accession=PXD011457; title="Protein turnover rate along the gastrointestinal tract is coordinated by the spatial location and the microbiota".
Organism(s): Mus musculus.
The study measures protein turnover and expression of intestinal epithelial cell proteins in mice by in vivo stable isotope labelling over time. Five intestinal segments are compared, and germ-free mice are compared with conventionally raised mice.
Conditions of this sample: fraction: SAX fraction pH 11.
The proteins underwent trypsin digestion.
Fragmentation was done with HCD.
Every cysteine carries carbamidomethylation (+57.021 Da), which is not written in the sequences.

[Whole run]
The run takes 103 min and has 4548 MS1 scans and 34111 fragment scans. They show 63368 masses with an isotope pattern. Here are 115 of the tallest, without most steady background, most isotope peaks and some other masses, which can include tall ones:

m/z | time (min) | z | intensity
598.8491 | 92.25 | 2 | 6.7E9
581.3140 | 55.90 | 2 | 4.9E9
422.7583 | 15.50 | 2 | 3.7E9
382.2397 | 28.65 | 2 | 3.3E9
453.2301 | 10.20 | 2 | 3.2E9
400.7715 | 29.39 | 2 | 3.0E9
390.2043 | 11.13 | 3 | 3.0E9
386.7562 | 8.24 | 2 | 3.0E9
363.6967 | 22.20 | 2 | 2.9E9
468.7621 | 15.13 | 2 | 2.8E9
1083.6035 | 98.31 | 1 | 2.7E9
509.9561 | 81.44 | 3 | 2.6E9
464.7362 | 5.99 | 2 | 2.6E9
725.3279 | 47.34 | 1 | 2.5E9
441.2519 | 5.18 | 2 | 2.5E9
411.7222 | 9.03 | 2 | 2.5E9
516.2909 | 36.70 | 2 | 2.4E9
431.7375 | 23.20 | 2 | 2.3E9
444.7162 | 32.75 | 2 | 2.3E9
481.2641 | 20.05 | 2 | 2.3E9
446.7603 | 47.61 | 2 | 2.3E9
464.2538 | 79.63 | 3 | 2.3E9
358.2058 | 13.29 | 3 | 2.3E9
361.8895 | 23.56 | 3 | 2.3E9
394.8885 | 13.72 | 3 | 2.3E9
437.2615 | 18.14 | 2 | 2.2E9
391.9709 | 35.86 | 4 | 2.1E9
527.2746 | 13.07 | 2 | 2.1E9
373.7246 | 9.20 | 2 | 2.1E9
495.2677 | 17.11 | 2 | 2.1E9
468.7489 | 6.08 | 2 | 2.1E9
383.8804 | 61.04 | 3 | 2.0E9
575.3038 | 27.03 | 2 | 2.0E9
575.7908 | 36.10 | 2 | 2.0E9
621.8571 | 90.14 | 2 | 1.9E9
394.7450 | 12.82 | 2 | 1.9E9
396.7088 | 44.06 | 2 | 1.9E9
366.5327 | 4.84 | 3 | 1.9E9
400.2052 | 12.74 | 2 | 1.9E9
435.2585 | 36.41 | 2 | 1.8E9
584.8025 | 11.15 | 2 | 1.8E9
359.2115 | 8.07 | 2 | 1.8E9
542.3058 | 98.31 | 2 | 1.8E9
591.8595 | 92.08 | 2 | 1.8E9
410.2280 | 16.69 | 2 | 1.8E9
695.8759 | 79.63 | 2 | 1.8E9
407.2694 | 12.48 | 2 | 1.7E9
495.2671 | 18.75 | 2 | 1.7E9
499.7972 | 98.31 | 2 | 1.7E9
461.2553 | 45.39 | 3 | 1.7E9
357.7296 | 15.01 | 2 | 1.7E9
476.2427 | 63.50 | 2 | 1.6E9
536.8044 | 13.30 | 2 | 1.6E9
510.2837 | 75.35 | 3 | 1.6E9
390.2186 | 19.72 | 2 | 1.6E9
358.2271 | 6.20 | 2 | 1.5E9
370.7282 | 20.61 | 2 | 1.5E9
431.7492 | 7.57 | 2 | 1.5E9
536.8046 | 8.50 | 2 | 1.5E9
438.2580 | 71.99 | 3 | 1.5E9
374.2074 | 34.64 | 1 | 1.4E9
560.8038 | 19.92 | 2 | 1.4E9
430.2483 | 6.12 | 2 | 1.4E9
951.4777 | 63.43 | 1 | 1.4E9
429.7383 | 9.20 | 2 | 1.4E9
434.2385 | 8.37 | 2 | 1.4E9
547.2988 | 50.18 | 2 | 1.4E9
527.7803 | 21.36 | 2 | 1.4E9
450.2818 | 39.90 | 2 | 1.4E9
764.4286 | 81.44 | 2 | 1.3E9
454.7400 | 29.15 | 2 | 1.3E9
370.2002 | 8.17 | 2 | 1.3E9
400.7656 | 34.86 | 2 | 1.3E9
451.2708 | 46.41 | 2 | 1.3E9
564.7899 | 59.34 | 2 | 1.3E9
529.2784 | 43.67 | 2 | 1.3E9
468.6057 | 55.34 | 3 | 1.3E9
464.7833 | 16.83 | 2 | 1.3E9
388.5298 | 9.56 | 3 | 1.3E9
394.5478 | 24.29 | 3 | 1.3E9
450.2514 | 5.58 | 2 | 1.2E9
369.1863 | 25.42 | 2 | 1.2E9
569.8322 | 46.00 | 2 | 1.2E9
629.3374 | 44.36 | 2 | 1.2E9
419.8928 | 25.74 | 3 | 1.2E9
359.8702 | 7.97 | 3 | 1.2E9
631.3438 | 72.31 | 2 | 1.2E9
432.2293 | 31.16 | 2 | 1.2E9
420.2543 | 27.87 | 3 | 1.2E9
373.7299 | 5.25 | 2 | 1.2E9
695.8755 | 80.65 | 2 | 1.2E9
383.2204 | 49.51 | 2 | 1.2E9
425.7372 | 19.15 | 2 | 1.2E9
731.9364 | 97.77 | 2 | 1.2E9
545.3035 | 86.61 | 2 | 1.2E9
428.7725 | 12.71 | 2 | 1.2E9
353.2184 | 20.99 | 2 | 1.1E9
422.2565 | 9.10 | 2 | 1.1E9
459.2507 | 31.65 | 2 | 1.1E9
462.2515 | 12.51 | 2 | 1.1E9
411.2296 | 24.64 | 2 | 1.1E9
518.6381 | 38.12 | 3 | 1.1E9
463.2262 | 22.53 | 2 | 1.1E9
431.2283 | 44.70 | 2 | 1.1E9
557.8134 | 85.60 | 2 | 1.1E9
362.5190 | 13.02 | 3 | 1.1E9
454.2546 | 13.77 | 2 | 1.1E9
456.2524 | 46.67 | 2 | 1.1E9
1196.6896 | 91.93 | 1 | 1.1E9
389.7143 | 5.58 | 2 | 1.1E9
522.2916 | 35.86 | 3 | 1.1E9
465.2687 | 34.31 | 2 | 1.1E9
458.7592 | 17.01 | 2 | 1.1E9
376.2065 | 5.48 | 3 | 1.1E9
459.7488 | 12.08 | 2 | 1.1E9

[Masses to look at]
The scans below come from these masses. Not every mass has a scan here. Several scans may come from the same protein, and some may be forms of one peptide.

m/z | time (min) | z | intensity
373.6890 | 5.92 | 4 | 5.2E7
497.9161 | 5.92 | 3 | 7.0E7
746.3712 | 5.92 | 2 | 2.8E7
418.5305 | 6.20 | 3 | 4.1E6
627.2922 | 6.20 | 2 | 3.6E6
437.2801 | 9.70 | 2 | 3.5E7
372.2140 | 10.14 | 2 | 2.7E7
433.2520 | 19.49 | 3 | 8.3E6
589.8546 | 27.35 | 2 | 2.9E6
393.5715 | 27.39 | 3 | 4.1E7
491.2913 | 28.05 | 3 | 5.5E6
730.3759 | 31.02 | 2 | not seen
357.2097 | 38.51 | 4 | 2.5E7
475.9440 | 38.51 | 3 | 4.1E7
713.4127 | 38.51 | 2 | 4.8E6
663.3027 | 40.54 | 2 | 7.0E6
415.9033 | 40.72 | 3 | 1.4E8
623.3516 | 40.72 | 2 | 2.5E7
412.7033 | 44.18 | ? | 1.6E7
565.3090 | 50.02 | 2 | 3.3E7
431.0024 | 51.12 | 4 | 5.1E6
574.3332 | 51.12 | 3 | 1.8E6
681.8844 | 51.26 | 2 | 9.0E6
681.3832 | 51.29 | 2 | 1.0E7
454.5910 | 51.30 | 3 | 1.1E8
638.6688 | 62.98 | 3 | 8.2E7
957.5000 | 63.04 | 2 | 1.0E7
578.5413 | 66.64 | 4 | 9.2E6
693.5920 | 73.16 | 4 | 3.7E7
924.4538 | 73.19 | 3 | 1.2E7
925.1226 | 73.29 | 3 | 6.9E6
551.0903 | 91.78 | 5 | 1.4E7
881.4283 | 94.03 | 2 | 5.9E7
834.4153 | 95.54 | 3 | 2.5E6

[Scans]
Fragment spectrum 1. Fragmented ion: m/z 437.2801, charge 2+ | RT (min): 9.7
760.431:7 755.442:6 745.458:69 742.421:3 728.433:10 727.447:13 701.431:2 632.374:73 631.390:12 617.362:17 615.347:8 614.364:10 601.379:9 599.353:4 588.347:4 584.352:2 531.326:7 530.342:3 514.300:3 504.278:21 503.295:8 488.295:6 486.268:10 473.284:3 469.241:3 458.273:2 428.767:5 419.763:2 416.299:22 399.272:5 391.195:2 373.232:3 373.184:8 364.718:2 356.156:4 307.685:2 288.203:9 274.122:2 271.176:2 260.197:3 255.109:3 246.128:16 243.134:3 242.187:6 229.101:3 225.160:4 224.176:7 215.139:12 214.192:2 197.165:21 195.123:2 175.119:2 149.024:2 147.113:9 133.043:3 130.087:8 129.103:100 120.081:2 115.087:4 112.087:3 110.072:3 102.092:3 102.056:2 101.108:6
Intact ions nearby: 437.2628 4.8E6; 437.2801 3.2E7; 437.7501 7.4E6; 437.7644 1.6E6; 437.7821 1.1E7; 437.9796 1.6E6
Matched peaks: y1-H2O at 129.103 | y5 at 632.374 | y6 at 745.458 | y3 at 416.299 | b6 at 727.447 | int. LT at 215.139 | b5 at 614.364 | y6-NH3 at 728.433 | int. LTDR at 486.268 | y1 at 147.113 | y1-NH3 at 130.087 | int. TDR at 373.184 | y5-NH3 at 615.347 | y4 at 531.326 | b2-H2O at 224.176 | a1 at 101.108 | b2 at 242.187 | y3-NH3 at 399.272 | parent-NH3(2+) at 428.767 | b2-NH3 at 225.160 | y2 at 260.197 | y6(2+) at 373.232 | immonium R-NH3 at 112.087 | y4-NH3 at 514.300 | y6-NH3(2+) at 364.718 | a2 at 214.192 | b5(2+) at 307.685
Likeliest peptide: KLTDRLK (99%)
Source protein: Enoyl-[acyl-carrier-protein] reductase, mitochondrial (Mecr, Q9DCS3)

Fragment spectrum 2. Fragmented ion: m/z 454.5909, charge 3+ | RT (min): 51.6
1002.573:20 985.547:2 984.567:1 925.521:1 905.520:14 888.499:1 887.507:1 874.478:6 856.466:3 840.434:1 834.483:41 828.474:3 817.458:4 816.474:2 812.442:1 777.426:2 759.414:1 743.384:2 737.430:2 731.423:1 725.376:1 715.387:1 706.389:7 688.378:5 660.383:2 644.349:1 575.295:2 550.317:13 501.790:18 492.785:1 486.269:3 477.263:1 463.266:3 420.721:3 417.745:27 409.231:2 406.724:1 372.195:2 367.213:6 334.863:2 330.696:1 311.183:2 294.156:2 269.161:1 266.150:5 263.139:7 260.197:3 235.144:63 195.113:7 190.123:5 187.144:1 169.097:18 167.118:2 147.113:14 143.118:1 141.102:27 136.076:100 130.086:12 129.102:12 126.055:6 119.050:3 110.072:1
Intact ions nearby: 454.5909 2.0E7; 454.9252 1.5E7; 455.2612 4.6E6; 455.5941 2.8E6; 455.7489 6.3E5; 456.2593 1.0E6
Matched peaks: immonium Y at 136.076 | a2 at 235.144 | y7 at 834.483 | int. PA-CO at 141.102 | y7(2+) at 417.745 | y9 at 1002.573 | y9(2+) at 501.790 | int. PA at 169.097 | y1 at 147.113 | y8 at 905.520 | y10(2+) at 550.317 | y1-NH3 at 130.086 | y1-H2O at 129.102 | b2 at 263.139 | int. PP at 195.113 | y10(3+) at 367.213 | int. PPA at 266.150 | int. PGRYTI at 688.378 | y7-NH3 at 817.458 | y2 at 260.197 | int. PP-CO at 167.118 | y7-H2O at 816.474 | y6 at 737.430 | int. PGRYT at 575.295 | y9(3+) at 334.863 | int. PGR at 311.183 | y9-NH3 at 985.547 | y7-NH3(2+) at 409.231 | y8-NH3 at 888.499 | y9-H2O(2+) at 492.785 | y8-H2O at 887.507 | y9-H2O at 984.567
Likeliest peptide: YVPPAPGRYTIK (99%)
Source protein: Filamin-B (Flnb, Q80X90)

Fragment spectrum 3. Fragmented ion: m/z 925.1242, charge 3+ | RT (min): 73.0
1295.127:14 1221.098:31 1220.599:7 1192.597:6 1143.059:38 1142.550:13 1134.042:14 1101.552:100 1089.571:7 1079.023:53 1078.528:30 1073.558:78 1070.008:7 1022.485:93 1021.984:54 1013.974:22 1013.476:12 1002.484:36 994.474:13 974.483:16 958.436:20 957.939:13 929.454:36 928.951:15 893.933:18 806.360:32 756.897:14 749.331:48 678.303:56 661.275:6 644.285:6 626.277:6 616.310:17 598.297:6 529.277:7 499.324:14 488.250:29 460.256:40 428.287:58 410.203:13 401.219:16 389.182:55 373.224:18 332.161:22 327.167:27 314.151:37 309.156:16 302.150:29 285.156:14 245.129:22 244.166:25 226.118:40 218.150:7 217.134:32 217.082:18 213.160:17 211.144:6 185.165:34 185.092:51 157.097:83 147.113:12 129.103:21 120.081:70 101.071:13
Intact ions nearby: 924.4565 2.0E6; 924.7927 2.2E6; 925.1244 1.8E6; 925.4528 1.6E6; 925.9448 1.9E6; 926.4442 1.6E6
Matched peaks: y19(2+) M+1 at 1022.485 | a2 at 157.097 | immonium F at 120.081 | b4 at 389.182 | y19(2+) at 1021.984 | y20(2+) M+1 at 1079.023 | b2 at 185.092 | a5 at 460.256 | y21(2+) M+1 at 1143.059 | b3-H2O at 314.151 | y17(2+) M+1 at 929.454 | y23(2+) M+1 at 1221.098 | y20(2+) at 1078.528 | int. PFG at 302.150 | b5 at 488.250 | y2 at 244.166 | b3 at 332.161 | y19-NH3(2+) M+1 at 1013.974 | y1-H2O at 129.103 | b6 at 616.310 | int. PFGV at 401.219 | y17(2+) at 928.951 | int. GVQ at 285.156 | y21-NH3(2+) at 1134.042 | immonium Q at 101.071 | y21(2+) at 1142.550 | y19-NH3(2+) at 1013.476 | y1 at 147.113 | y23(2+) at 1220.599 | int. PFGVQ at 529.277 | y20-NH3(2+) at 1070.008 | b6-H2O at 598.297
Likeliest peptide: SPFGVQIGEACNPNACRASGRGLQPK at M+2 (65%); SPFGVQIGEACNPN(+0.98)ACRASGRGLQPK at M+1 (20%)
Source protein: Filamin-B (Flnb, Q80X90)

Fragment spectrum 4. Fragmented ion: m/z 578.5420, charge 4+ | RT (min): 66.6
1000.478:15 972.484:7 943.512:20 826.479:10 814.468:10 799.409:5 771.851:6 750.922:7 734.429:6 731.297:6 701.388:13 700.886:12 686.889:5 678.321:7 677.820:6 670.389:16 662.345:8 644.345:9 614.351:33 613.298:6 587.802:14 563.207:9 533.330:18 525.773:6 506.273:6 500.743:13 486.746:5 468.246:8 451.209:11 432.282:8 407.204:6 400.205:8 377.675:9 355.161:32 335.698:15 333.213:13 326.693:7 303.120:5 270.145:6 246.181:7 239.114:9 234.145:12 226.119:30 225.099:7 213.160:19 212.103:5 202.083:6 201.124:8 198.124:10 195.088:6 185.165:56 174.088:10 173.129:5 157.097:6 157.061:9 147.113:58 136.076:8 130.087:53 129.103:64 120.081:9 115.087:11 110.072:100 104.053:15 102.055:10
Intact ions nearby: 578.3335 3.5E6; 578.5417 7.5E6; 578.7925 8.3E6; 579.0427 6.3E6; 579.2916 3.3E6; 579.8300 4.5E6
Matched peaks: immonium H at 110.072 | y1-H2O at 129.103 | y1 at 147.113 | y1-NH3 at 130.087 | int. PQE at 355.161 | int. PQ at 226.119 | y5 at 533.330 | y6 at 670.389 | immonium M at 104.053 | b8 at 1000.478 | y6(2+) at 335.698 | b8(2+) at 500.743 | y3 at 333.213 | b7(2+) at 451.209 | a2 at 174.088 | y8 at 826.479 | int. PQ-CO at 198.124 | immonium E at 102.055 | int. HT at 239.114 | immonium F at 120.081 | b6(2+) at 377.675 | y4 at 432.282 | int. TV at 201.124 | int. SH at 225.099 | y2 at 246.181 | b11(2+) M+1 at 678.321 | a8 at 972.484 | y6-H2O(2+) at 326.693 | b10(2+) at 613.298 | b11(2+) at 677.820 | b13(2+) at 771.851 | b2 at 202.083 | int. GV at 157.097 | int. TV-CO at 173.129
Likeliest peptide: NSHCVRFVPQEMGVHTVSVK (99%)
Source protein: Filamin-B (Flnb, Q80X90)

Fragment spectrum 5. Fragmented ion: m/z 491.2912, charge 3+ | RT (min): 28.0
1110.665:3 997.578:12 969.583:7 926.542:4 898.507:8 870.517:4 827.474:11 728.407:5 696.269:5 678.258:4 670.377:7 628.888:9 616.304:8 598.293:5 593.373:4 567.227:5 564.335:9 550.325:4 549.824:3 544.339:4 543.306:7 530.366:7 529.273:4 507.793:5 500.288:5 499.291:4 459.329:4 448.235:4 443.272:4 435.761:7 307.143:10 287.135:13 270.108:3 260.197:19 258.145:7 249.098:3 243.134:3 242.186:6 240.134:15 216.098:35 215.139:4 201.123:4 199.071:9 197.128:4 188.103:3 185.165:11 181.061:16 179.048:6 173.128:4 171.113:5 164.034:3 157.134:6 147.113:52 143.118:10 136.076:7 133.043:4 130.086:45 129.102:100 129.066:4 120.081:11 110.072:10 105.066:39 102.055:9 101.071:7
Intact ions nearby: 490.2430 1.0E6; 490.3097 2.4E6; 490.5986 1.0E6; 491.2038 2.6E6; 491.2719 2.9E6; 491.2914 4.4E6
Matched peaks: y1-H2O at 129.102 | y1 at 147.113 | y1-NH3 at 130.086 | b2 at 216.098 | y2 at 260.197 | int. GSI-H2O at 240.134 | b3 at 287.135 | y12(2+) at 628.888 | b2-NH3 at 199.071 | int. GSI at 258.145 | immonium Q at 101.071 | y2-H2O at 242.186 | y11(2+) at 593.373 | b3-NH3 at 270.108 | a2 at 188.103
Likeliest peptide: SQAVKDRAGSIVLK (90%)
Source protein: Actin-related protein 2/3 complex subunit 5 (Arpc5, Q9CPW4)

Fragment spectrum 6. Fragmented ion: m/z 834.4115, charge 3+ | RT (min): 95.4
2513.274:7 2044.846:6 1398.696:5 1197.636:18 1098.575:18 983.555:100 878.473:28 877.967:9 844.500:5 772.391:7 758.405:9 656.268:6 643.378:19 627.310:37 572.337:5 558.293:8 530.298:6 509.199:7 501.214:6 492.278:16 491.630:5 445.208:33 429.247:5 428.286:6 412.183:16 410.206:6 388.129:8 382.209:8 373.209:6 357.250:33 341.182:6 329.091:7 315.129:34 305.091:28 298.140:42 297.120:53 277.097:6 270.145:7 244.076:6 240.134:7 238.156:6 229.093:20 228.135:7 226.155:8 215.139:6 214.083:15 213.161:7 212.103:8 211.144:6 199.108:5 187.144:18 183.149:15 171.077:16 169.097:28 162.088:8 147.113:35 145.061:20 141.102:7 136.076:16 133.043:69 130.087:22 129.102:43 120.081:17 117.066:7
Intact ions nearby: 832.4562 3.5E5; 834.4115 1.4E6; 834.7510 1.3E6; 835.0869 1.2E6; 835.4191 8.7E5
Matched peaks: y10 at 983.555 | immonium C(cam) at 133.043 | y1-H2O at 129.102 | int. PAE at 298.140 | y1 at 147.113 | y3 at 357.250 | int. PAEF at 445.208 | b3 at 305.091 | y1-NH3 at 130.087 | b2 at 145.061 | y7 at 643.378 | y12 at 1197.636 | y11 at 1098.575 | immonium F at 120.081 | int. NPAE at 412.183 | y10(2+) at 492.278 | y17(2+) at 877.967 | y8 at 758.405 | b4-H2O at 388.129 | int. PAEFI at 558.293 | a2 at 117.066 | y4 at 428.286 | int. DPK at 341.182 | a3 at 277.097 | b5-H2O at 501.214 | y6 at 572.337
Likeliest peptide: SGCTINNPAEFIVDPKDAGSAPLK (90%)
Source protein: Filamin-B (Flnb, Q80X90)

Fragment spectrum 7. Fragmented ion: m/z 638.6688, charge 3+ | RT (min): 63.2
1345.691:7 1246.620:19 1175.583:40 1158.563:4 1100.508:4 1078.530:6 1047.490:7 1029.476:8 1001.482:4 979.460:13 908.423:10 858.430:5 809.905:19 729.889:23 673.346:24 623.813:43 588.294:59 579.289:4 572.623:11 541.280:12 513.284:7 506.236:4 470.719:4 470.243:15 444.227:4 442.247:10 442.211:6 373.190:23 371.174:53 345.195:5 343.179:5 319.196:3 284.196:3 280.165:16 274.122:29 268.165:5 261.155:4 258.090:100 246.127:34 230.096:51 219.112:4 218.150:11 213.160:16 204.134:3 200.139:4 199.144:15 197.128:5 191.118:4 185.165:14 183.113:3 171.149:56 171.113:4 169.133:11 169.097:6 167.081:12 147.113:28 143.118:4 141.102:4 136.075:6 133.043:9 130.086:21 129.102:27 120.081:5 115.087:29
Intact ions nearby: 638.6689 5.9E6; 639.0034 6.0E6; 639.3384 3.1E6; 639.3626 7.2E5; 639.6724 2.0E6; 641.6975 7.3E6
Matched peaks: int. PC at 258.090 | y11(2+) at 588.294 | a2 at 171.149 | int. PCL at 371.174 | int. PC-CO at 230.096 | y12(2+) at 623.813 | y11 at 1175.583 | int. CL-CO at 246.127 | int. CL at 274.122 | y1 at 147.113 | y1-H2O at 129.102 | y13(2+) at 673.346 | int. CLV at 373.190 | y14(2+) at 729.889 | y1-NH3 at 130.086 | y15(2+) at 809.905 | y12 at 1246.620 | int. LV at 213.160 | int. VPCL at 470.243 | b2 at 199.144 | int. LV-CO at 185.165 | y9 at 979.460 | int. PCLVA at 541.280 | int. VP-CO at 169.133 | y2 at 218.150 | y16(3+) at 572.623 | y8 at 908.423 | immonium C(cam) at 133.043 | y13 at 1345.691 | y10 at 1078.530 | int. AP at 169.097 | int. VP at 197.128 | y16(2+) at 858.430 | int. VAP at 268.165 | int. CLVA at 444.227 | int. AP-CO at 141.102 | int. VA-CO at 143.118 | y2-H2O at 200.139 | int. VA at 171.113 | y11-NH3 at 1158.563 | y11-H2O(2+) at 579.289 | int. LVA at 284.196 | y3 at 319.196
Likeliest peptide: VVPCLVAPVAGRECSTAK (99%)
Source protein: Filamin-B (Flnb, Q80X90)

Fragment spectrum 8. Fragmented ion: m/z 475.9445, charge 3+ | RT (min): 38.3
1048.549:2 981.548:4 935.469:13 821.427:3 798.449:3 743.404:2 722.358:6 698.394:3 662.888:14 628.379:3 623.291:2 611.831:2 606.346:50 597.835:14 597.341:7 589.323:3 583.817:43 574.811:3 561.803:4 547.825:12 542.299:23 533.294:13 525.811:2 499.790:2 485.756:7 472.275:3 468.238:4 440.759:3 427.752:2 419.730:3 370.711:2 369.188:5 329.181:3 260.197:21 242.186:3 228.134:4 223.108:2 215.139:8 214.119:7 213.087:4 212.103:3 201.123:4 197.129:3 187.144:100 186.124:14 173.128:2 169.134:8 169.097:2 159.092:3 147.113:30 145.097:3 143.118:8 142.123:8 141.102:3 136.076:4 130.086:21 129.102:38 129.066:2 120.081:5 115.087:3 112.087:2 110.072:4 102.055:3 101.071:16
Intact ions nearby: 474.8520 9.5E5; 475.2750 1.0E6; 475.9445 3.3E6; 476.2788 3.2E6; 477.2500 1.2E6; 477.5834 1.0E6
Matched peaks: a2 at 187.144 | y10(2+) at 606.346 | b10(2+) at 583.817 | y1-H2O at 129.102 | y1 at 147.113 | y2 at 260.197 | y1-NH3 at 130.086 | y11(2+) at 662.888 | y10-NH3(2+) at 597.835 | int. NV-CO at 186.124 | b2 at 215.139 | y10-H2O(2+) at 597.341 | int. NV at 214.119 | int. DRP at 369.188 | y8-NH3 at 981.548 | int. IN at 228.134 | int. PD at 213.087 | y5 at 628.379 | b3 at 329.181 | b10-H2O(2+) at 574.811 | y2-H2O at 242.186 | y4 at 472.275 | b7 at 798.449 | b2-H2O at 197.129 | y6 at 743.404 | immonium R-NH3 at 112.087 | y8(2+) at 499.790
Likeliest peptide: TINVVRDRPDIK (99%)
Source protein: Enoyl-[acyl-carrier-protein] reductase, mitochondrial (Mecr, Q9DCS3)

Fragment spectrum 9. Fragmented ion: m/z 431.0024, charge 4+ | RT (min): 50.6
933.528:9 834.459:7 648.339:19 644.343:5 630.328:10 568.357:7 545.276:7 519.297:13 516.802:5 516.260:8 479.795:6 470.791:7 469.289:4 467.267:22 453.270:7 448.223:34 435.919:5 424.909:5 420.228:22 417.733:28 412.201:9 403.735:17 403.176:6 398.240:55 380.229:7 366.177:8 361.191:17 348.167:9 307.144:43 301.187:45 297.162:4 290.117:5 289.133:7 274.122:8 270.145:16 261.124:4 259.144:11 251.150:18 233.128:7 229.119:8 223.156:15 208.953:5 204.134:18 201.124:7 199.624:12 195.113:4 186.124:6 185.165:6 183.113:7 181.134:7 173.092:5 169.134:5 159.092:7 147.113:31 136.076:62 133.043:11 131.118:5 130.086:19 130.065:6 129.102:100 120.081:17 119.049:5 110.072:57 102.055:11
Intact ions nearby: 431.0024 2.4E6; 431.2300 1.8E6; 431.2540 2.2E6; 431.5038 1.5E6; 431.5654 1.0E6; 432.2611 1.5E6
Matched peaks: y1-H2O at 129.102 | immonium Y at 136.076 | immonium H at 110.072 | y4 at 398.240 | y3 at 301.187 | y1 at 147.113 | b7(2+) at 417.733 | b8(2+) at 467.267 | y1-NH3 at 130.086 | y2 at 204.134 | b2 at 251.150 | b6(2+) at 361.191 | a2 at 223.156 | y4(2+) at 199.624 | b8 at 933.528 | b3-H2O at 348.167 | int. LD at 229.119 | b3 at 366.177 | b7 at 834.459 | int. LD-CO at 201.124 | int. YP-CO at 233.128 | y4-H2O at 380.229 | y2-H2O at 186.124 | b9(2+) at 516.802 | int. ARQI at 469.289 | int. YP at 261.124 | int. PP at 195.113 | b5(2+) at 297.162
Likeliest peptide: HLDARQIVVKYPPGK (99%)
Source protein: DnaJ homolog subfamily A member 2 (Dnaja2, Q9QYJ0)
Likely interfering peptide: KMSTPVEVLCK, charge 3, m/z 431.23; its peaks: y2 at 307.144 | y3 at 420.228 | b4 at 448.223 | y4 at 519.297 | b5 at 545.276 | b6 at 644.343 | y5 at 648.339

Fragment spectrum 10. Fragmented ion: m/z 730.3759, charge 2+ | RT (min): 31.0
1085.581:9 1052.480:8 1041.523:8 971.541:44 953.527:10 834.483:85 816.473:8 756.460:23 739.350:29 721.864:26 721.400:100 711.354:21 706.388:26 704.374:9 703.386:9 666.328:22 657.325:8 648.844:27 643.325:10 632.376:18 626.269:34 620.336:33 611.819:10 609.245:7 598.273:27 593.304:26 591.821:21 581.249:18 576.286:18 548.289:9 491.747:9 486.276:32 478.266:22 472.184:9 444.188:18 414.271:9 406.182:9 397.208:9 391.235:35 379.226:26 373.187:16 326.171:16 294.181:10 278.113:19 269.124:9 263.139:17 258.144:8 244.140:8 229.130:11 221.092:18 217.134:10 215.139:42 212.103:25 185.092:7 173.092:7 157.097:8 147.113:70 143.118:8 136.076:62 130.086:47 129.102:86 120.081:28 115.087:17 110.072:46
Matched peaks: y6 at 721.400 | y1-H2O at 129.102 | y7 at 834.483 | y1 at 147.113 | immonium Y at 136.076 | y1-NH3 at 130.086 | immonium H at 110.072 | y8 at 971.541 | y3 at 391.235 | b6 at 626.269 | y11(2+) at 620.336 | y8(2+) at 486.276 | b7 at 739.350 | immonium F at 120.081 | a6 at 598.273 | y12(2+) at 648.844 | parent-NH3(2+) at 721.864 | int. PN at 212.103 | y4 at 478.266 | a7 at 711.354 | y10(2+) at 591.821 | b3 at 278.113 | b2 at 221.092 | y8-H2O at 953.527 | y11-NH3(2+) at 611.819 | y2 at 294.181 | int. GPNH at 406.182 | y6-NH3 at 704.374 | y6-H2O at 703.386 | int. GPN at 269.124 | y9 at 1085.581 | b9(2+) at 491.747 | b5-NH3 at 472.184 | int. SR at 244.140 | y7-H2O at 816.473 | b12(2+) at 657.325 | int. SP-CO at 157.097 | int. SP at 185.092 | b6-NH3 at 609.245
Likeliest peptide: YGGPNHISRSPFK (99%)
Source protein: Filamin-B (Flnb, Q80X90)

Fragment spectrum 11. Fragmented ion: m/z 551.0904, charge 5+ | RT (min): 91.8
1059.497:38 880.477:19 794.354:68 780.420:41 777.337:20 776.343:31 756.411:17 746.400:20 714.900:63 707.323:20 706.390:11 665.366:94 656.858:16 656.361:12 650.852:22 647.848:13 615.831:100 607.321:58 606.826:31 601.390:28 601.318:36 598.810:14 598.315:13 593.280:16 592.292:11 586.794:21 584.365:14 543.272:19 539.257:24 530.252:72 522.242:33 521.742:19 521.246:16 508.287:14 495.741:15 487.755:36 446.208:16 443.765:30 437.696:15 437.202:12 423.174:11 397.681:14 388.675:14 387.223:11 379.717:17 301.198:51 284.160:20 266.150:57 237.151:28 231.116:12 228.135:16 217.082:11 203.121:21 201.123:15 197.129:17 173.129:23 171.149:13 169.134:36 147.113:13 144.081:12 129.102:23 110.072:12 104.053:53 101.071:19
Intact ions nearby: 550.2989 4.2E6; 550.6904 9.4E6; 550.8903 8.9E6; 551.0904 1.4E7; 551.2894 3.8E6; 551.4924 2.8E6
Matched peaks: y11(2+) at 615.831 | y12(2+) at 665.366 | b11-H2O(2+) at 530.252 | b8 at 794.354 | y13(2+) at 714.900 | y11-NH3(2+) at 607.321 | int. SPV-H2O at 266.150 | immonium M at 104.053 | y5(2+) at 301.198 | y14(2+) at 780.420 | b11-H2O at 1059.497 | int. PV-CO at 169.134 | b5 at 522.242 | y11-H2O(2+) at 606.826 | b8-H2O at 776.343 | y8(2+) at 443.765 | y5 at 601.390 | b11(2+) at 539.257 | y1-H2O at 129.102 | int. MV-CO at 203.121 | b12-H2O(2+) at 586.794 | int. SPV at 284.160 | b7 at 707.323 | y16(2+) at 880.477 | immonium Q at 101.071 | int. PV at 197.129 | y7-NH3 at 756.411 | y12-NH3(2+) at 656.858 | b9(2+) at 446.208 | b6 at 593.280 | int. VQ at 228.135 | b9-NH3(2+) at 437.696 | b10(2+) at 495.741 | y2-NH3 at 201.123 | b8-H2O(2+) at 388.675 | b8(2+) at 397.681 | y5-NH3 at 584.365 | y9(2+) at 508.287 | y1 at 147.113 | immonium H at 110.072 | int. MV at 231.116 | y12-H2O(2+) at 656.361 | b9-H2O(2+) at 437.202 | b4 at 423.174 | int. SE at 217.082 | y7(2+) at 387.223 | y13-NH3(2+) at 706.390
Likeliest peptide: NGNHVANSPVSIMVVQSEIGDARRAK at M+2 (99%)
Source protein: Filamin-B (Flnb, Q80X90)

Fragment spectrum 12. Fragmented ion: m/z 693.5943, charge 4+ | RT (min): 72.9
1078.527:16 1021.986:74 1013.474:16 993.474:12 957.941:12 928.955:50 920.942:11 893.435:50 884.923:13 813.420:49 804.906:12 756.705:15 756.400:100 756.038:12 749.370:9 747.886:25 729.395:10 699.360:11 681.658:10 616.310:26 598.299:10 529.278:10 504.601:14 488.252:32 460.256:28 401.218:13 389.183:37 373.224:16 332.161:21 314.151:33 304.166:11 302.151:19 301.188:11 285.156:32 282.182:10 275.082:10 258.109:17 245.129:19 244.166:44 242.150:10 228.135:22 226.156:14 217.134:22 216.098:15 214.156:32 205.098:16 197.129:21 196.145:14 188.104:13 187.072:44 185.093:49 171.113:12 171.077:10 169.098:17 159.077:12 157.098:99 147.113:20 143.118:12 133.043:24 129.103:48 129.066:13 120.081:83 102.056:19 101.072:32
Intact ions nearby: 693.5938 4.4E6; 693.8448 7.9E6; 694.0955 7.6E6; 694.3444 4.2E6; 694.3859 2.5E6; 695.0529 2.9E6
Matched peaks: y14(2+) at 756.400 | a2 at 157.098 | immonium F at 120.081 | y19(2+) at 1021.986 | y16(2+) at 893.435 | y17(2+) at 928.955 | y15(2+) at 813.420 | b2 at 185.093 | y1-H2O at 129.103 | int. GE at 187.072 | y2 at 244.166 | b4 at 389.183 | b3-H2O at 314.151 | int. GVQ at 285.156 | b5 at 488.252 | int. QI-CO at 214.156 | immonium Q at 101.072 | a5 at 460.256 | b6 at 616.310 | y14-NH3(2+) at 747.886 | immonium C(cam) at 133.043 | int. PF-CO at 217.134 | int. VQ at 228.135 | b3 at 332.161 | y1 at 147.113 | int. PFG at 302.151 | immonium E at 102.056 | int. PF at 245.129 | int. GEA at 258.109 | y20(2+) at 1078.527 | int. FG at 205.098 | y19-NH3(2+) at 1013.474 | int. ASG at 216.098 | y2-H2O at 226.156 | y14(3+) at 504.601 | y16-NH3(2+) at 884.923 | int. PFGV at 401.218 | int. AS at 159.077 | int. IG at 171.113 | int. IG-CO at 143.118 | y15-NH3(2+) at 804.906 | y18(2+) at 993.474 | y13-NH3(2+) at 699.360 | a3 at 304.166 | y19(3+) at 681.658 | int. CN at 275.082 | b7 at 729.395 | int. PFGVQ at 529.278 | int. QI at 242.150 | b6-H2O at 598.299
Likeliest peptide: SPFGVQIGEACNPNACRASGRGLQPK (98%)
Source protein: Filamin-B (Flnb, Q80X90)

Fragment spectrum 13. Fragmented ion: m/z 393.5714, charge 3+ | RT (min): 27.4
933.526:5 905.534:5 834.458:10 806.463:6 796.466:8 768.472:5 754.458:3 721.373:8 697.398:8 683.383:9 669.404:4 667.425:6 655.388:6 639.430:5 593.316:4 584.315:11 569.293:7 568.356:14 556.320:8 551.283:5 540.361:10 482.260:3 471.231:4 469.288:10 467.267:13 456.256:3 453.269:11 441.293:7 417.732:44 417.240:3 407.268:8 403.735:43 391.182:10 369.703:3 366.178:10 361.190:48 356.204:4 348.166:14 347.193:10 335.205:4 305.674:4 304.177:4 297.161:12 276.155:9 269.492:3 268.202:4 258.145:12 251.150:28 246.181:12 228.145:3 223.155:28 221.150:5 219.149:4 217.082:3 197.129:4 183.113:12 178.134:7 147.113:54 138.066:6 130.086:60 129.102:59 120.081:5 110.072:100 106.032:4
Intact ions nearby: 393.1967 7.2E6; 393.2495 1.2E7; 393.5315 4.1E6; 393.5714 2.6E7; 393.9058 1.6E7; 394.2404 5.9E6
Compared with scan 9, this peptide measures about 542.29 Da lighter. The peaks in common include that scan's b3, b5(2+), b6(2+), b7, b7(2+), b8, b8(2+) and y1.
Matched peaks: immonium H at 110.072 | y1-NH3 at 130.086 | y1-H2O at 129.102 | y1 at 147.113 | b6(2+) at 361.190 | b7(2+) at 417.732 | b2 at 251.150 | a2 at 223.155 | b3-H2O at 348.166 | b8(2+) at 467.267 | b5(2+) at 297.161 | y2 at 246.181 | b3 at 366.178 | int. ARQI at 469.288 | b7 at 834.458 | y7(2+) at 407.268 | b6 at 721.373 | a7 at 806.463 | b8 at 933.526 | a8 at 905.534 | int. DARQ at 471.231 | b5 at 593.316 | int. ARQ at 356.204 | int. AR at 228.145 | int. LDAR at 456.256
Likeliest peptide: HLDARQIVVK (99%)
Source protein: DnaJ homolog subfamily A member 2 (Dnaja2, Q9QYJ0)

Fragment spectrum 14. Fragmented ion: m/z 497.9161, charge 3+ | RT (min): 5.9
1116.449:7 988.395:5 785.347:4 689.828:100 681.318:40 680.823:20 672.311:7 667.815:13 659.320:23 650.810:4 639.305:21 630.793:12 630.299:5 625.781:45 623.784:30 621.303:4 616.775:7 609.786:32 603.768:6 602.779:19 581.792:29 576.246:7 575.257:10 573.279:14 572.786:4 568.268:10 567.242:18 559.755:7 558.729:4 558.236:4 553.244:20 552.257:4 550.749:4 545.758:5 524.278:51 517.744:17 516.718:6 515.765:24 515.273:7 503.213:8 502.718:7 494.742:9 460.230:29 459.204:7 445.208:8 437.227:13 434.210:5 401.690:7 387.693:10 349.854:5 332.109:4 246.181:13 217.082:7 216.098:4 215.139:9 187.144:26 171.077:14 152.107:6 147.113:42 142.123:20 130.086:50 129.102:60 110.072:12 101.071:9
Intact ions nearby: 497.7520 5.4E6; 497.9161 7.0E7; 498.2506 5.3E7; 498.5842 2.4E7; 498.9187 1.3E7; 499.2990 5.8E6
Matched peaks: y11(2+) at 689.828 | y1-H2O at 129.102 | y8(2+) at 524.278 | y1-NH3 at 130.086 | y1 at 147.113 | y11-NH3(2+) at 681.318 | b10(2+) at 623.784 | y9(2+) at 581.792 | a2 at 187.144 | y8-NH3(2+) at 515.765 | y10(2+) at 639.305 | y11-H2O(2+) at 680.823 | y9-NH3(2+) at 573.279 | y2 at 246.181 | y10-NH3(2+) at 630.793 | b2 at 215.139 | immonium Q at 101.071 | b9(2+) at 559.755 | y8-H2O(2+) at 515.273 | int. TD at 217.082 | y10-H2O(2+) at 630.299 | y5 at 621.303 | b9-H2O(2+) at 550.749 | int. TDD at 332.109 | int. SQ at 216.098 | y9-H2O(2+) at 572.786
Likeliest peptide: ITDDNRRCSQVK (99%)
Source protein: Filamin-B (Flnb, Q80X90)

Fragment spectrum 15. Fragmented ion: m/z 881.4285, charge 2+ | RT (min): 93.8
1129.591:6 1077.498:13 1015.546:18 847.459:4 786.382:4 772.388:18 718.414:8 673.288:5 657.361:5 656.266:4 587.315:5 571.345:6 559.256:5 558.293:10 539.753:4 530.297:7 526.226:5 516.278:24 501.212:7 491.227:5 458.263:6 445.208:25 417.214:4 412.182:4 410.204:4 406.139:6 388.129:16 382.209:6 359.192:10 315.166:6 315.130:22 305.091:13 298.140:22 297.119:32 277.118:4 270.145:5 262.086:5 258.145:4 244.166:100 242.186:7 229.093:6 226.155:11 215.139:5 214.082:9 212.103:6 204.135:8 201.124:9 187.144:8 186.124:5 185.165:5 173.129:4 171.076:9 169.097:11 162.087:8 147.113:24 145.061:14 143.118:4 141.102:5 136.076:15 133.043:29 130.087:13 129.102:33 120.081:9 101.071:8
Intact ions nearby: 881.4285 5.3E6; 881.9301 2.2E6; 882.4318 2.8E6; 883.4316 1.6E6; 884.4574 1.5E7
Compared with scan 6, this peptide measures about 739.37 Da lighter. Recurring here: scan 6's b2, b3 and y1. Shifted by that mass: that scan's y12 to 458.263 (y4 here).
Matched peaks: y2 at 244.166 | y1-H2O at 129.102 | immonium C(cam) at 133.043 | int. PAEF at 445.208 | y1 at 147.113 | int. PAE at 298.140 | y9 at 1015.546 | b4-H2O at 388.129 | b2 at 145.061 | y1-NH3 at 130.087 | b3 at 305.091 | y2-H2O at 226.155 | int. PAEFI at 558.293 | y3 at 359.192 | immonium F at 120.081 | y6 at 718.414 | b5-H2O at 501.212 | b4 at 406.139 | y4 at 458.263 | y5 at 571.345 | y10 at 1129.591 | int. PAEFIV at 657.361 | y7 at 847.459 | int. NPAE at 412.182
Likeliest peptide: SGCTINNPAEFIVDPK (99%)
Source protein: Filamin-B (Flnb, Q80X90)

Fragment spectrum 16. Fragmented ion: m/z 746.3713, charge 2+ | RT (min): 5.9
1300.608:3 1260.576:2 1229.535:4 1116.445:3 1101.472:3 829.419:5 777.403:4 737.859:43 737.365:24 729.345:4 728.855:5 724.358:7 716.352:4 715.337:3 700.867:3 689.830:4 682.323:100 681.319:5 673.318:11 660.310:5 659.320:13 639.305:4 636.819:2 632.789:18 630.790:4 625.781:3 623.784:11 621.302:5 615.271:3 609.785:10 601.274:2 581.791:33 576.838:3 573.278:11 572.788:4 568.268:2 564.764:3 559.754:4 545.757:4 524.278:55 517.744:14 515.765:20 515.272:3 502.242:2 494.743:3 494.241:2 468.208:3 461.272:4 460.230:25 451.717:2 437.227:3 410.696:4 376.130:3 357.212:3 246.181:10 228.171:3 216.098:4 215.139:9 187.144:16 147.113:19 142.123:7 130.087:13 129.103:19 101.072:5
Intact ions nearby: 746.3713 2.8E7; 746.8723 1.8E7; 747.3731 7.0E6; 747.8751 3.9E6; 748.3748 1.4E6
The same neutral mass as scan 14, in a different charge state and at about the same time. The peaks in common include scan 14's b10(2+), y1, y2, y5, y8(2+), y9(2+), y10(2+) and y11(2+).
Matched peaks: y8(2+) at 524.278 | parent-NH3(2+) at 737.859 | y9(2+) at 581.791 | parent-H2O(2+) at 737.365 | y8-NH3(2+) at 515.765 | y1-H2O at 129.103 | y1 at 147.113 | a2 at 187.144 | y1-NH3 at 130.087 | y9-NH3(2+) at 573.278 | b10(2+) at 623.784 | b11(2+) at 673.318 | y2 at 246.181 | b2 at 215.139 | immonium Q at 101.072 | y5 at 621.302 | y11-NH3(2+) at 681.319 | y4 at 461.272 | y11(2+) at 689.830 | y6 at 777.403 | b9(2+) at 559.754 | int. SQ at 216.098 | b10-NH3 at 1229.535 | y10(2+) at 639.305 | y10-NH3(2+) at 630.790 | y9-H2O(2+) at 572.788 | b6 at 715.337 | b10-NH3(2+) at 615.271 | y2-H2O at 228.171 | y8-H2O(2+) at 515.272 | b9-NH3 at 1101.472 | y3-NH3 at 357.212 | int. CSQ at 376.130 | y10-NH3 at 1260.576
Likeliest peptide: ITDDNRRCSQVK (99%)
Source protein: Filamin-B (Flnb, Q80X90)

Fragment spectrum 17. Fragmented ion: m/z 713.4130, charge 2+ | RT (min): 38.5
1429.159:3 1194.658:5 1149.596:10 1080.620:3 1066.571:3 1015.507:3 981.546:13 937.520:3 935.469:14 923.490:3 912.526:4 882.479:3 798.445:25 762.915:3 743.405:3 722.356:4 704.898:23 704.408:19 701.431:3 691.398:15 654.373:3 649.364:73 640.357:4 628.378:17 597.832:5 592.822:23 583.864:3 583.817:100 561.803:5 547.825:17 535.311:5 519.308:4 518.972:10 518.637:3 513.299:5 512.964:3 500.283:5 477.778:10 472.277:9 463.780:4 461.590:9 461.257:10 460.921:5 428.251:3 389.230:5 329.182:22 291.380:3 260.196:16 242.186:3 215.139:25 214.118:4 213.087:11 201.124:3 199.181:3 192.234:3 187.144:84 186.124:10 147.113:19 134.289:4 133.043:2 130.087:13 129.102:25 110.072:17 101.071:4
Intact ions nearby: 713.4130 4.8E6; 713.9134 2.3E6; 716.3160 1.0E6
The same neutral mass as scan 8, in a different charge state and at about the same time. Recurring here: that scan's b3, b7, b10(2+), y1, y2, y4, y5 and y6.
Matched peaks: b10(2+) at 583.817 | a2 at 187.144 | y1-H2O at 129.102 | b2 at 215.139 | b7 at 798.445 | parent-NH3(2+) at 704.898 | b3 at 329.182 | parent-H2O(2+) at 704.408 | y1 at 147.113 | y5 at 628.378 | y2 at 260.196 | y8-NH3 at 981.546 | y1-NH3 at 130.087 | int. PD at 213.087 | b8(2+) at 477.778 | int. NV-CO at 186.124 | b10-NH3 at 1149.596 | y4 at 472.277 | y10-NH3(2+) at 597.832 | y10-NH3 at 1194.658 | int. NV at 214.118 | b11(2+) at 640.357 | b4 at 428.251 | y7-NH3 at 882.479 | y9-NH3 at 1080.620 | y11-NH3(2+) at 654.373 | y6 at 743.405 | b8-NH3 at 937.520 | y2-H2O at 242.186
Likeliest peptide: TINVVRDRPDIK (99%)
Source protein: Enoyl-[acyl-carrier-protein] reductase, mitochondrial (Mecr, Q9DCS3)

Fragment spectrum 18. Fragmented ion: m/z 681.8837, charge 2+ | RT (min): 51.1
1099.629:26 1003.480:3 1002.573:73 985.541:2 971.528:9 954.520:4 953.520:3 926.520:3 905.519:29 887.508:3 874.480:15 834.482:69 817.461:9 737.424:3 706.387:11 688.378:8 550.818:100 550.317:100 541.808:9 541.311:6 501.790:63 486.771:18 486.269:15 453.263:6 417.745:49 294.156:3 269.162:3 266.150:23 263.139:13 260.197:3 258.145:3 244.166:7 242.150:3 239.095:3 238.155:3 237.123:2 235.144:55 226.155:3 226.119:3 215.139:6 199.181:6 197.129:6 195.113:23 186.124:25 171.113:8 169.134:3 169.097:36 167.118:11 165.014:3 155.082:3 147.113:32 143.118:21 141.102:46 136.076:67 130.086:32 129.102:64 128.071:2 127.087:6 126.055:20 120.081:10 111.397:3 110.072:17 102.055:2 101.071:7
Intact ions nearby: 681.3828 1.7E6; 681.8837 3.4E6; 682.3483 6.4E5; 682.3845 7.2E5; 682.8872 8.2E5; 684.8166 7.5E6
Matched peaks: y10(2+) at 550.317 | y10(2+) M+1 at 550.818 | y9 at 1002.573 | y7 at 834.482 | immonium Y at 136.076 | y1-H2O at 129.102 | y9(2+) at 501.790 | a2 at 235.144 | y7(2+) at 417.745 | int. PA-CO at 141.102 | int. PA at 169.097 | y1-NH3 at 130.086 | y1 at 147.113 | y8 at 905.519 | y10 at 1099.629 | int. PP at 195.113 | int. PPA at 266.150 | b2 at 263.139 | int. PP-CO at 167.118 | y7-NH3 at 817.461 | y10-NH3(2+) at 541.808 | int. PGRYTI at 688.378 | int. PG-CO at 127.087 | int. TI at 215.139 | y8(2+) at 453.263 | y10-H2O(2+) at 541.311 | int. VP at 197.129 | y2 at 260.197 | int. APG at 226.119 | y8-H2O at 887.508 | int. PG at 155.082 | y6 at 737.424 | int. VP-CO at 169.134 | y9-NH3 at 985.541
Likeliest peptide: YVPPAPGRYTIK at M+1 (99%)
Source protein: Filamin-B (Flnb, Q80X90)

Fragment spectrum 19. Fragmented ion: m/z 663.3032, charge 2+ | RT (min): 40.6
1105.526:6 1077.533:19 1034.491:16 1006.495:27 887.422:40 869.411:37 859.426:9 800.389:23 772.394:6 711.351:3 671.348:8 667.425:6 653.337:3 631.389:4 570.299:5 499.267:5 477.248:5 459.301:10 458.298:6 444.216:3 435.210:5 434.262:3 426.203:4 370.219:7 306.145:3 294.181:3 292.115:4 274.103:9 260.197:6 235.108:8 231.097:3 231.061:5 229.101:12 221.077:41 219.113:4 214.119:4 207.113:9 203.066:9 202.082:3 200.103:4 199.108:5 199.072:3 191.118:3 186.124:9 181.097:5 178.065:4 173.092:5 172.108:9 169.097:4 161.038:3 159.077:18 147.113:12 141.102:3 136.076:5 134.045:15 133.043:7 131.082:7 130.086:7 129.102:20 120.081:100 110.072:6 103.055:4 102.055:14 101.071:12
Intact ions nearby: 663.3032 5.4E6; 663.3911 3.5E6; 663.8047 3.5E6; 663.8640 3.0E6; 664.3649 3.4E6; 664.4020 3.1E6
Matched peaks: -
Likeliest peptide: unassigned

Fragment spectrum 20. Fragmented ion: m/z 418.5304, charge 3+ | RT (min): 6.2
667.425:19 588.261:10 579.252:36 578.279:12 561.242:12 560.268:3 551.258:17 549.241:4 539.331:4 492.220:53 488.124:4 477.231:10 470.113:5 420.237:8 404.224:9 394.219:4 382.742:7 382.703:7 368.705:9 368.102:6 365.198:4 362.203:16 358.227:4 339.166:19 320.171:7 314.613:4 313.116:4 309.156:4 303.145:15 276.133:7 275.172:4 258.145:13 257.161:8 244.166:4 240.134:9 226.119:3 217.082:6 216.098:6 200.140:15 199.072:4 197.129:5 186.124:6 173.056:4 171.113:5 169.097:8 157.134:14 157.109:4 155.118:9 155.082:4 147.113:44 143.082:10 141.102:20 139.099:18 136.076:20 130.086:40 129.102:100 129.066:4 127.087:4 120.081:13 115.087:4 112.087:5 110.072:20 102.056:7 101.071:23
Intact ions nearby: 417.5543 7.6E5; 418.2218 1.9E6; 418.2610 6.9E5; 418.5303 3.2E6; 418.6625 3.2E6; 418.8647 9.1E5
Matched peaks: y1-H2O at 129.102 | b4 at 492.220 | y1 at 147.113 | y1-NH3 at 130.086 | b5 at 579.252 | immonium Q at 101.071 | immonium Y at 136.076 | a5 at 551.258 | y3 at 362.203 | b2-NH3 at 303.145 | y2-NH3 at 258.145 | y5 at 578.279 | b5-H2O at 561.242 | y4 at 477.231 | y2-H2O at 257.161 | b2 at 320.171 | immonium R-NH3 at 112.087 | y2 at 275.172 | y5-H2O at 560.268
Likeliest peptide: YRGDSPTDSQK (99%)
Source protein: Succinate dehydrogenase assembly factor 2, mitochondrial (Sdhaf2, Q8C6I2)

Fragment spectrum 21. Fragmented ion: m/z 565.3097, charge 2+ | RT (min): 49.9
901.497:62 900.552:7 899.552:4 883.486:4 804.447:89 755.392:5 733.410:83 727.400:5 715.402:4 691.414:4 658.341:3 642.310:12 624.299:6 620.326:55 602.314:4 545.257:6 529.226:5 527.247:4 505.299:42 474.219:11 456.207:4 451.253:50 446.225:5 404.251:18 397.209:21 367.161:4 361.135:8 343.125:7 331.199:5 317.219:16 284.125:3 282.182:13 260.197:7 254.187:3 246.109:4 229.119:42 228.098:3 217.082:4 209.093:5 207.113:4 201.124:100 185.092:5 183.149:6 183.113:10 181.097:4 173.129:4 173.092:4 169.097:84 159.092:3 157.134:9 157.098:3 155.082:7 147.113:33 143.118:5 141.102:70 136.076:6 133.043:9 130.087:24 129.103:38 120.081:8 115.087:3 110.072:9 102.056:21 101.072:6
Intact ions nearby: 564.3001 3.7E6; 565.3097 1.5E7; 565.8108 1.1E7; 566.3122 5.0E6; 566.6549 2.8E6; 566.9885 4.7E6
Matched peaks: a2 at 201.124 | y8 at 804.447 | int. PA at 169.097 | y7 at 733.410 | int. PA-CO at 141.102 | y9 at 901.497 | y6 at 620.326 | y9(2+) at 451.253 | y5 at 505.299 | b2 at 229.119 | y1-H2O at 129.103 | y1 at 147.113 | y1-NH3 at 130.087 | immonium E at 102.056 | b4 at 397.209 | y4 at 404.251 | y3 at 317.219 | int. PAI at 282.182 | int. DTSG at 361.135 | y2 at 260.197 | y9-H2O at 883.486 | int. DT at 217.082 | y7-H2O at 715.402 | y6-H2O at 602.314 | int. TSG at 246.109 | int. TSG-H2O at 228.098
Likeliest peptide: VEPAIDTSGIK (99%)
Source protein: Filamin-B (Flnb, Q80X90)

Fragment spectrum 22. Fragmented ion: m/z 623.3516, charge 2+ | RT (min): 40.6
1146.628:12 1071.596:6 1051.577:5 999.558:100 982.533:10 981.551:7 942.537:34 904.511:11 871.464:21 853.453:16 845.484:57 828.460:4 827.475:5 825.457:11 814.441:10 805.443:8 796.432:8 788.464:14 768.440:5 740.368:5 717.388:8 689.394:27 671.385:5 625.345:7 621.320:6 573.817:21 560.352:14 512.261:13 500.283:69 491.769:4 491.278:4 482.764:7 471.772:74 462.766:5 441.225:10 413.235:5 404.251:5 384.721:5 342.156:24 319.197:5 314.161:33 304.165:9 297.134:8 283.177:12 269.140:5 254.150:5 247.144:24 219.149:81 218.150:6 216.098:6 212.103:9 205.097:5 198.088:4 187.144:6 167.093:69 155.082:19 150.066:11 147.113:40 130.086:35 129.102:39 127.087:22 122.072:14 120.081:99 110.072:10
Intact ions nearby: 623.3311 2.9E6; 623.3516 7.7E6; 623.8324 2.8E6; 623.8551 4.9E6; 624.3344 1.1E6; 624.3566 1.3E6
Matched peaks: y10 at 999.558 | immonium F at 120.081 | a2 at 219.149 | y9(2+) at 471.772 | y10(2+) at 500.283 | y8 at 845.484 | y1 at 147.113 | y1-H2O at 129.102 | y1-NH3 at 130.086 | y9 at 942.537 | y6 at 689.394 | b2 at 247.144 | int. GP-CO at 127.087 | y11(2+) at 573.817 | int. GP at 155.082 | y7 at 788.464 | y5 at 560.352 | y11 at 1146.628 | y10-NH3 at 982.533 | int. GPG at 212.103 | b3 at 304.165 | y10-H2O at 981.551 | y4 at 404.251 | y9-H2O(2+) at 462.766 | y6-H2O at 671.385 | int. FG at 205.097 | int. PGV at 254.150 | y8-H2O at 827.475 | y10-NH3(2+) at 491.769 | y8-NH3 at 828.460 | y10-H2O(2+) at 491.278
Likeliest peptide: VFGPGVERSGLK (99%)
Source protein: Filamin-B (Flnb, Q80X90)

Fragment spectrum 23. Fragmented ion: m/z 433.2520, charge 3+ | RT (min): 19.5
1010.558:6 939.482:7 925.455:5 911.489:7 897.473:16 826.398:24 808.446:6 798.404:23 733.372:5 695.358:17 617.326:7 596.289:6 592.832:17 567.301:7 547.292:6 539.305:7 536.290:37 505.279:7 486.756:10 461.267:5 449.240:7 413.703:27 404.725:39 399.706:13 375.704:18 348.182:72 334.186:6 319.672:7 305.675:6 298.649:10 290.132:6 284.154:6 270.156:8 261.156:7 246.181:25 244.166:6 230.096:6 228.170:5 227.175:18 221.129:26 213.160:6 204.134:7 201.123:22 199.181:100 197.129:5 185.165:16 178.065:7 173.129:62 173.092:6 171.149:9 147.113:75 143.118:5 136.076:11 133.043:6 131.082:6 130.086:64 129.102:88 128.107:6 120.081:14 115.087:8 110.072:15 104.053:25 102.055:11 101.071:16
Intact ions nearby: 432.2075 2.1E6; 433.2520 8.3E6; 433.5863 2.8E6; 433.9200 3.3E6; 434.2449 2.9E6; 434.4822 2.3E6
Matched peaks: a2 at 199.181 | y1-H2O at 129.102 | y1 at 147.113 | y1-NH3 at 130.086 | y10(2+) at 536.290 | y2 at 246.181 | immonium M at 104.053 | b2 at 227.175 | y11(2+) at 592.832 | immonium H at 110.072 | y9(2+) at 486.756 | y5 at 505.279 | b9(2+) at 461.267 | y2-H2O at 228.170
Likeliest peptide: IIVSRSHAGMVK (99%)
Source protein: Golgi-resident adenosine 3',5'-bisphosphate 3'-phosphatase (Bpnt2, Q80V26)

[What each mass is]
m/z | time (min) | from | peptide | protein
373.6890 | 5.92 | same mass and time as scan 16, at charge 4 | ITDDNRRCSQVK | Flnb
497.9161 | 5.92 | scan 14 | ITDDNRRCSQVK | Flnb
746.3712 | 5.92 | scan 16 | ITDDNRRCSQVK | Flnb
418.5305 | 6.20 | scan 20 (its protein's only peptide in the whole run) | YRGDSPTDSQK | Sdhaf2 (rests on one peptide)
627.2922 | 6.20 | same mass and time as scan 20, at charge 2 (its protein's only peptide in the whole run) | YRGDSPTDSQK | Sdhaf2 (rests on one peptide)
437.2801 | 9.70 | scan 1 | KLTDRLK | Mecr
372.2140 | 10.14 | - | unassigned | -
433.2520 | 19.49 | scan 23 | IIVSRSHAGMVK | Bpnt2
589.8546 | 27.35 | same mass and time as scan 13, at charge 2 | HLDARQIVVK | Dnaja2
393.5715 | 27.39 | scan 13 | HLDARQIVVK | Dnaja2
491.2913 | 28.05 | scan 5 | SQAVKDRAGSIVLK | Arpc5
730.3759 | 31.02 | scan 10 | YGGPNHISRSPFK | Flnb
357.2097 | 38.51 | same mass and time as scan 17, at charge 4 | TINVVRDRPDIK | Mecr
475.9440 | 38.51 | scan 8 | TINVVRDRPDIK | Mecr
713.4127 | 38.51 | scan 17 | TINVVRDRPDIK | Mecr
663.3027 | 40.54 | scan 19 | unassigned | -
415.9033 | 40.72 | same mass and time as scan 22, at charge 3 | VFGPGVERSGLK | Flnb
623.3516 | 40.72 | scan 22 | VFGPGVERSGLK | Flnb
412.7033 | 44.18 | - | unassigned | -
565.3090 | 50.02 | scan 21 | VEPAIDTSGIK | Flnb
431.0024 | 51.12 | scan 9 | HLDARQIVVKYPPGK | Dnaja2
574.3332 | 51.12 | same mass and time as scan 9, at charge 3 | HLDARQIVVKYPPGK | Dnaja2
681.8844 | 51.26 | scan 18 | YVPPAPGRYTIK at M+1 | Flnb
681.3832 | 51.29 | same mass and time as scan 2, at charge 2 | YVPPAPGRYTIK | Flnb
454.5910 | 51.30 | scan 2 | YVPPAPGRYTIK | Flnb
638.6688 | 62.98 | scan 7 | VVPCLVAPVAGRECSTAK | Flnb
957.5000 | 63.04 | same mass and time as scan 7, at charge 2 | VVPCLVAPVAGRECSTAK | Flnb
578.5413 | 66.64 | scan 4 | NSHCVRFVPQEMGVHTVSVK | Flnb
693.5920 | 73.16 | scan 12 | SPFGVQIGEACNPNACRASGRGLQPK | Flnb
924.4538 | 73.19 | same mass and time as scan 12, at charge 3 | SPFGVQIGEACNPNACRASGRGLQPK | Flnb
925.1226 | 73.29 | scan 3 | SPFGVQIGEACNPNACRASGRGLQPK at M+2 (uncertain) | Flnb
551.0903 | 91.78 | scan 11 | NGNHVANSPVSIMVVQSEIGDARRAK at M+2 | Flnb
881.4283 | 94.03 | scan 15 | SGCTINNPAEFIVDPK | Flnb
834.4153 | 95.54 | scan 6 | SGCTINNPAEFIVDPKDAGSAPLK | Flnb

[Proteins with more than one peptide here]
- Scans 1, 8 and 17: 2 peptides of Enoyl-[acyl-carrier-protein] reductase, mitochondrial (Mecr, Q9DCS3). These scans cover residues 211-229 of its 373 residues.
- Scans 2, 3, 4, 6, 7, 10, 11, 12, 14, 15, 16, 18, 21 and 22: 11 peptides of Filamin-B (Flnb, Q80X90). These scans cover residues 440-465, 658-681, 747-758, 811-822, 988-1005, 1222-1232, 1908-1919, 1981-2006, 2151-2170 and 2456-2468 of its 2602 residues.
- Scans 9 and 13: 2 peptides of DnaJ homolog subfamily A member 2 (Dnaja2, Q9QYJ0). These scans cover residues 288-302 of its 412 residues.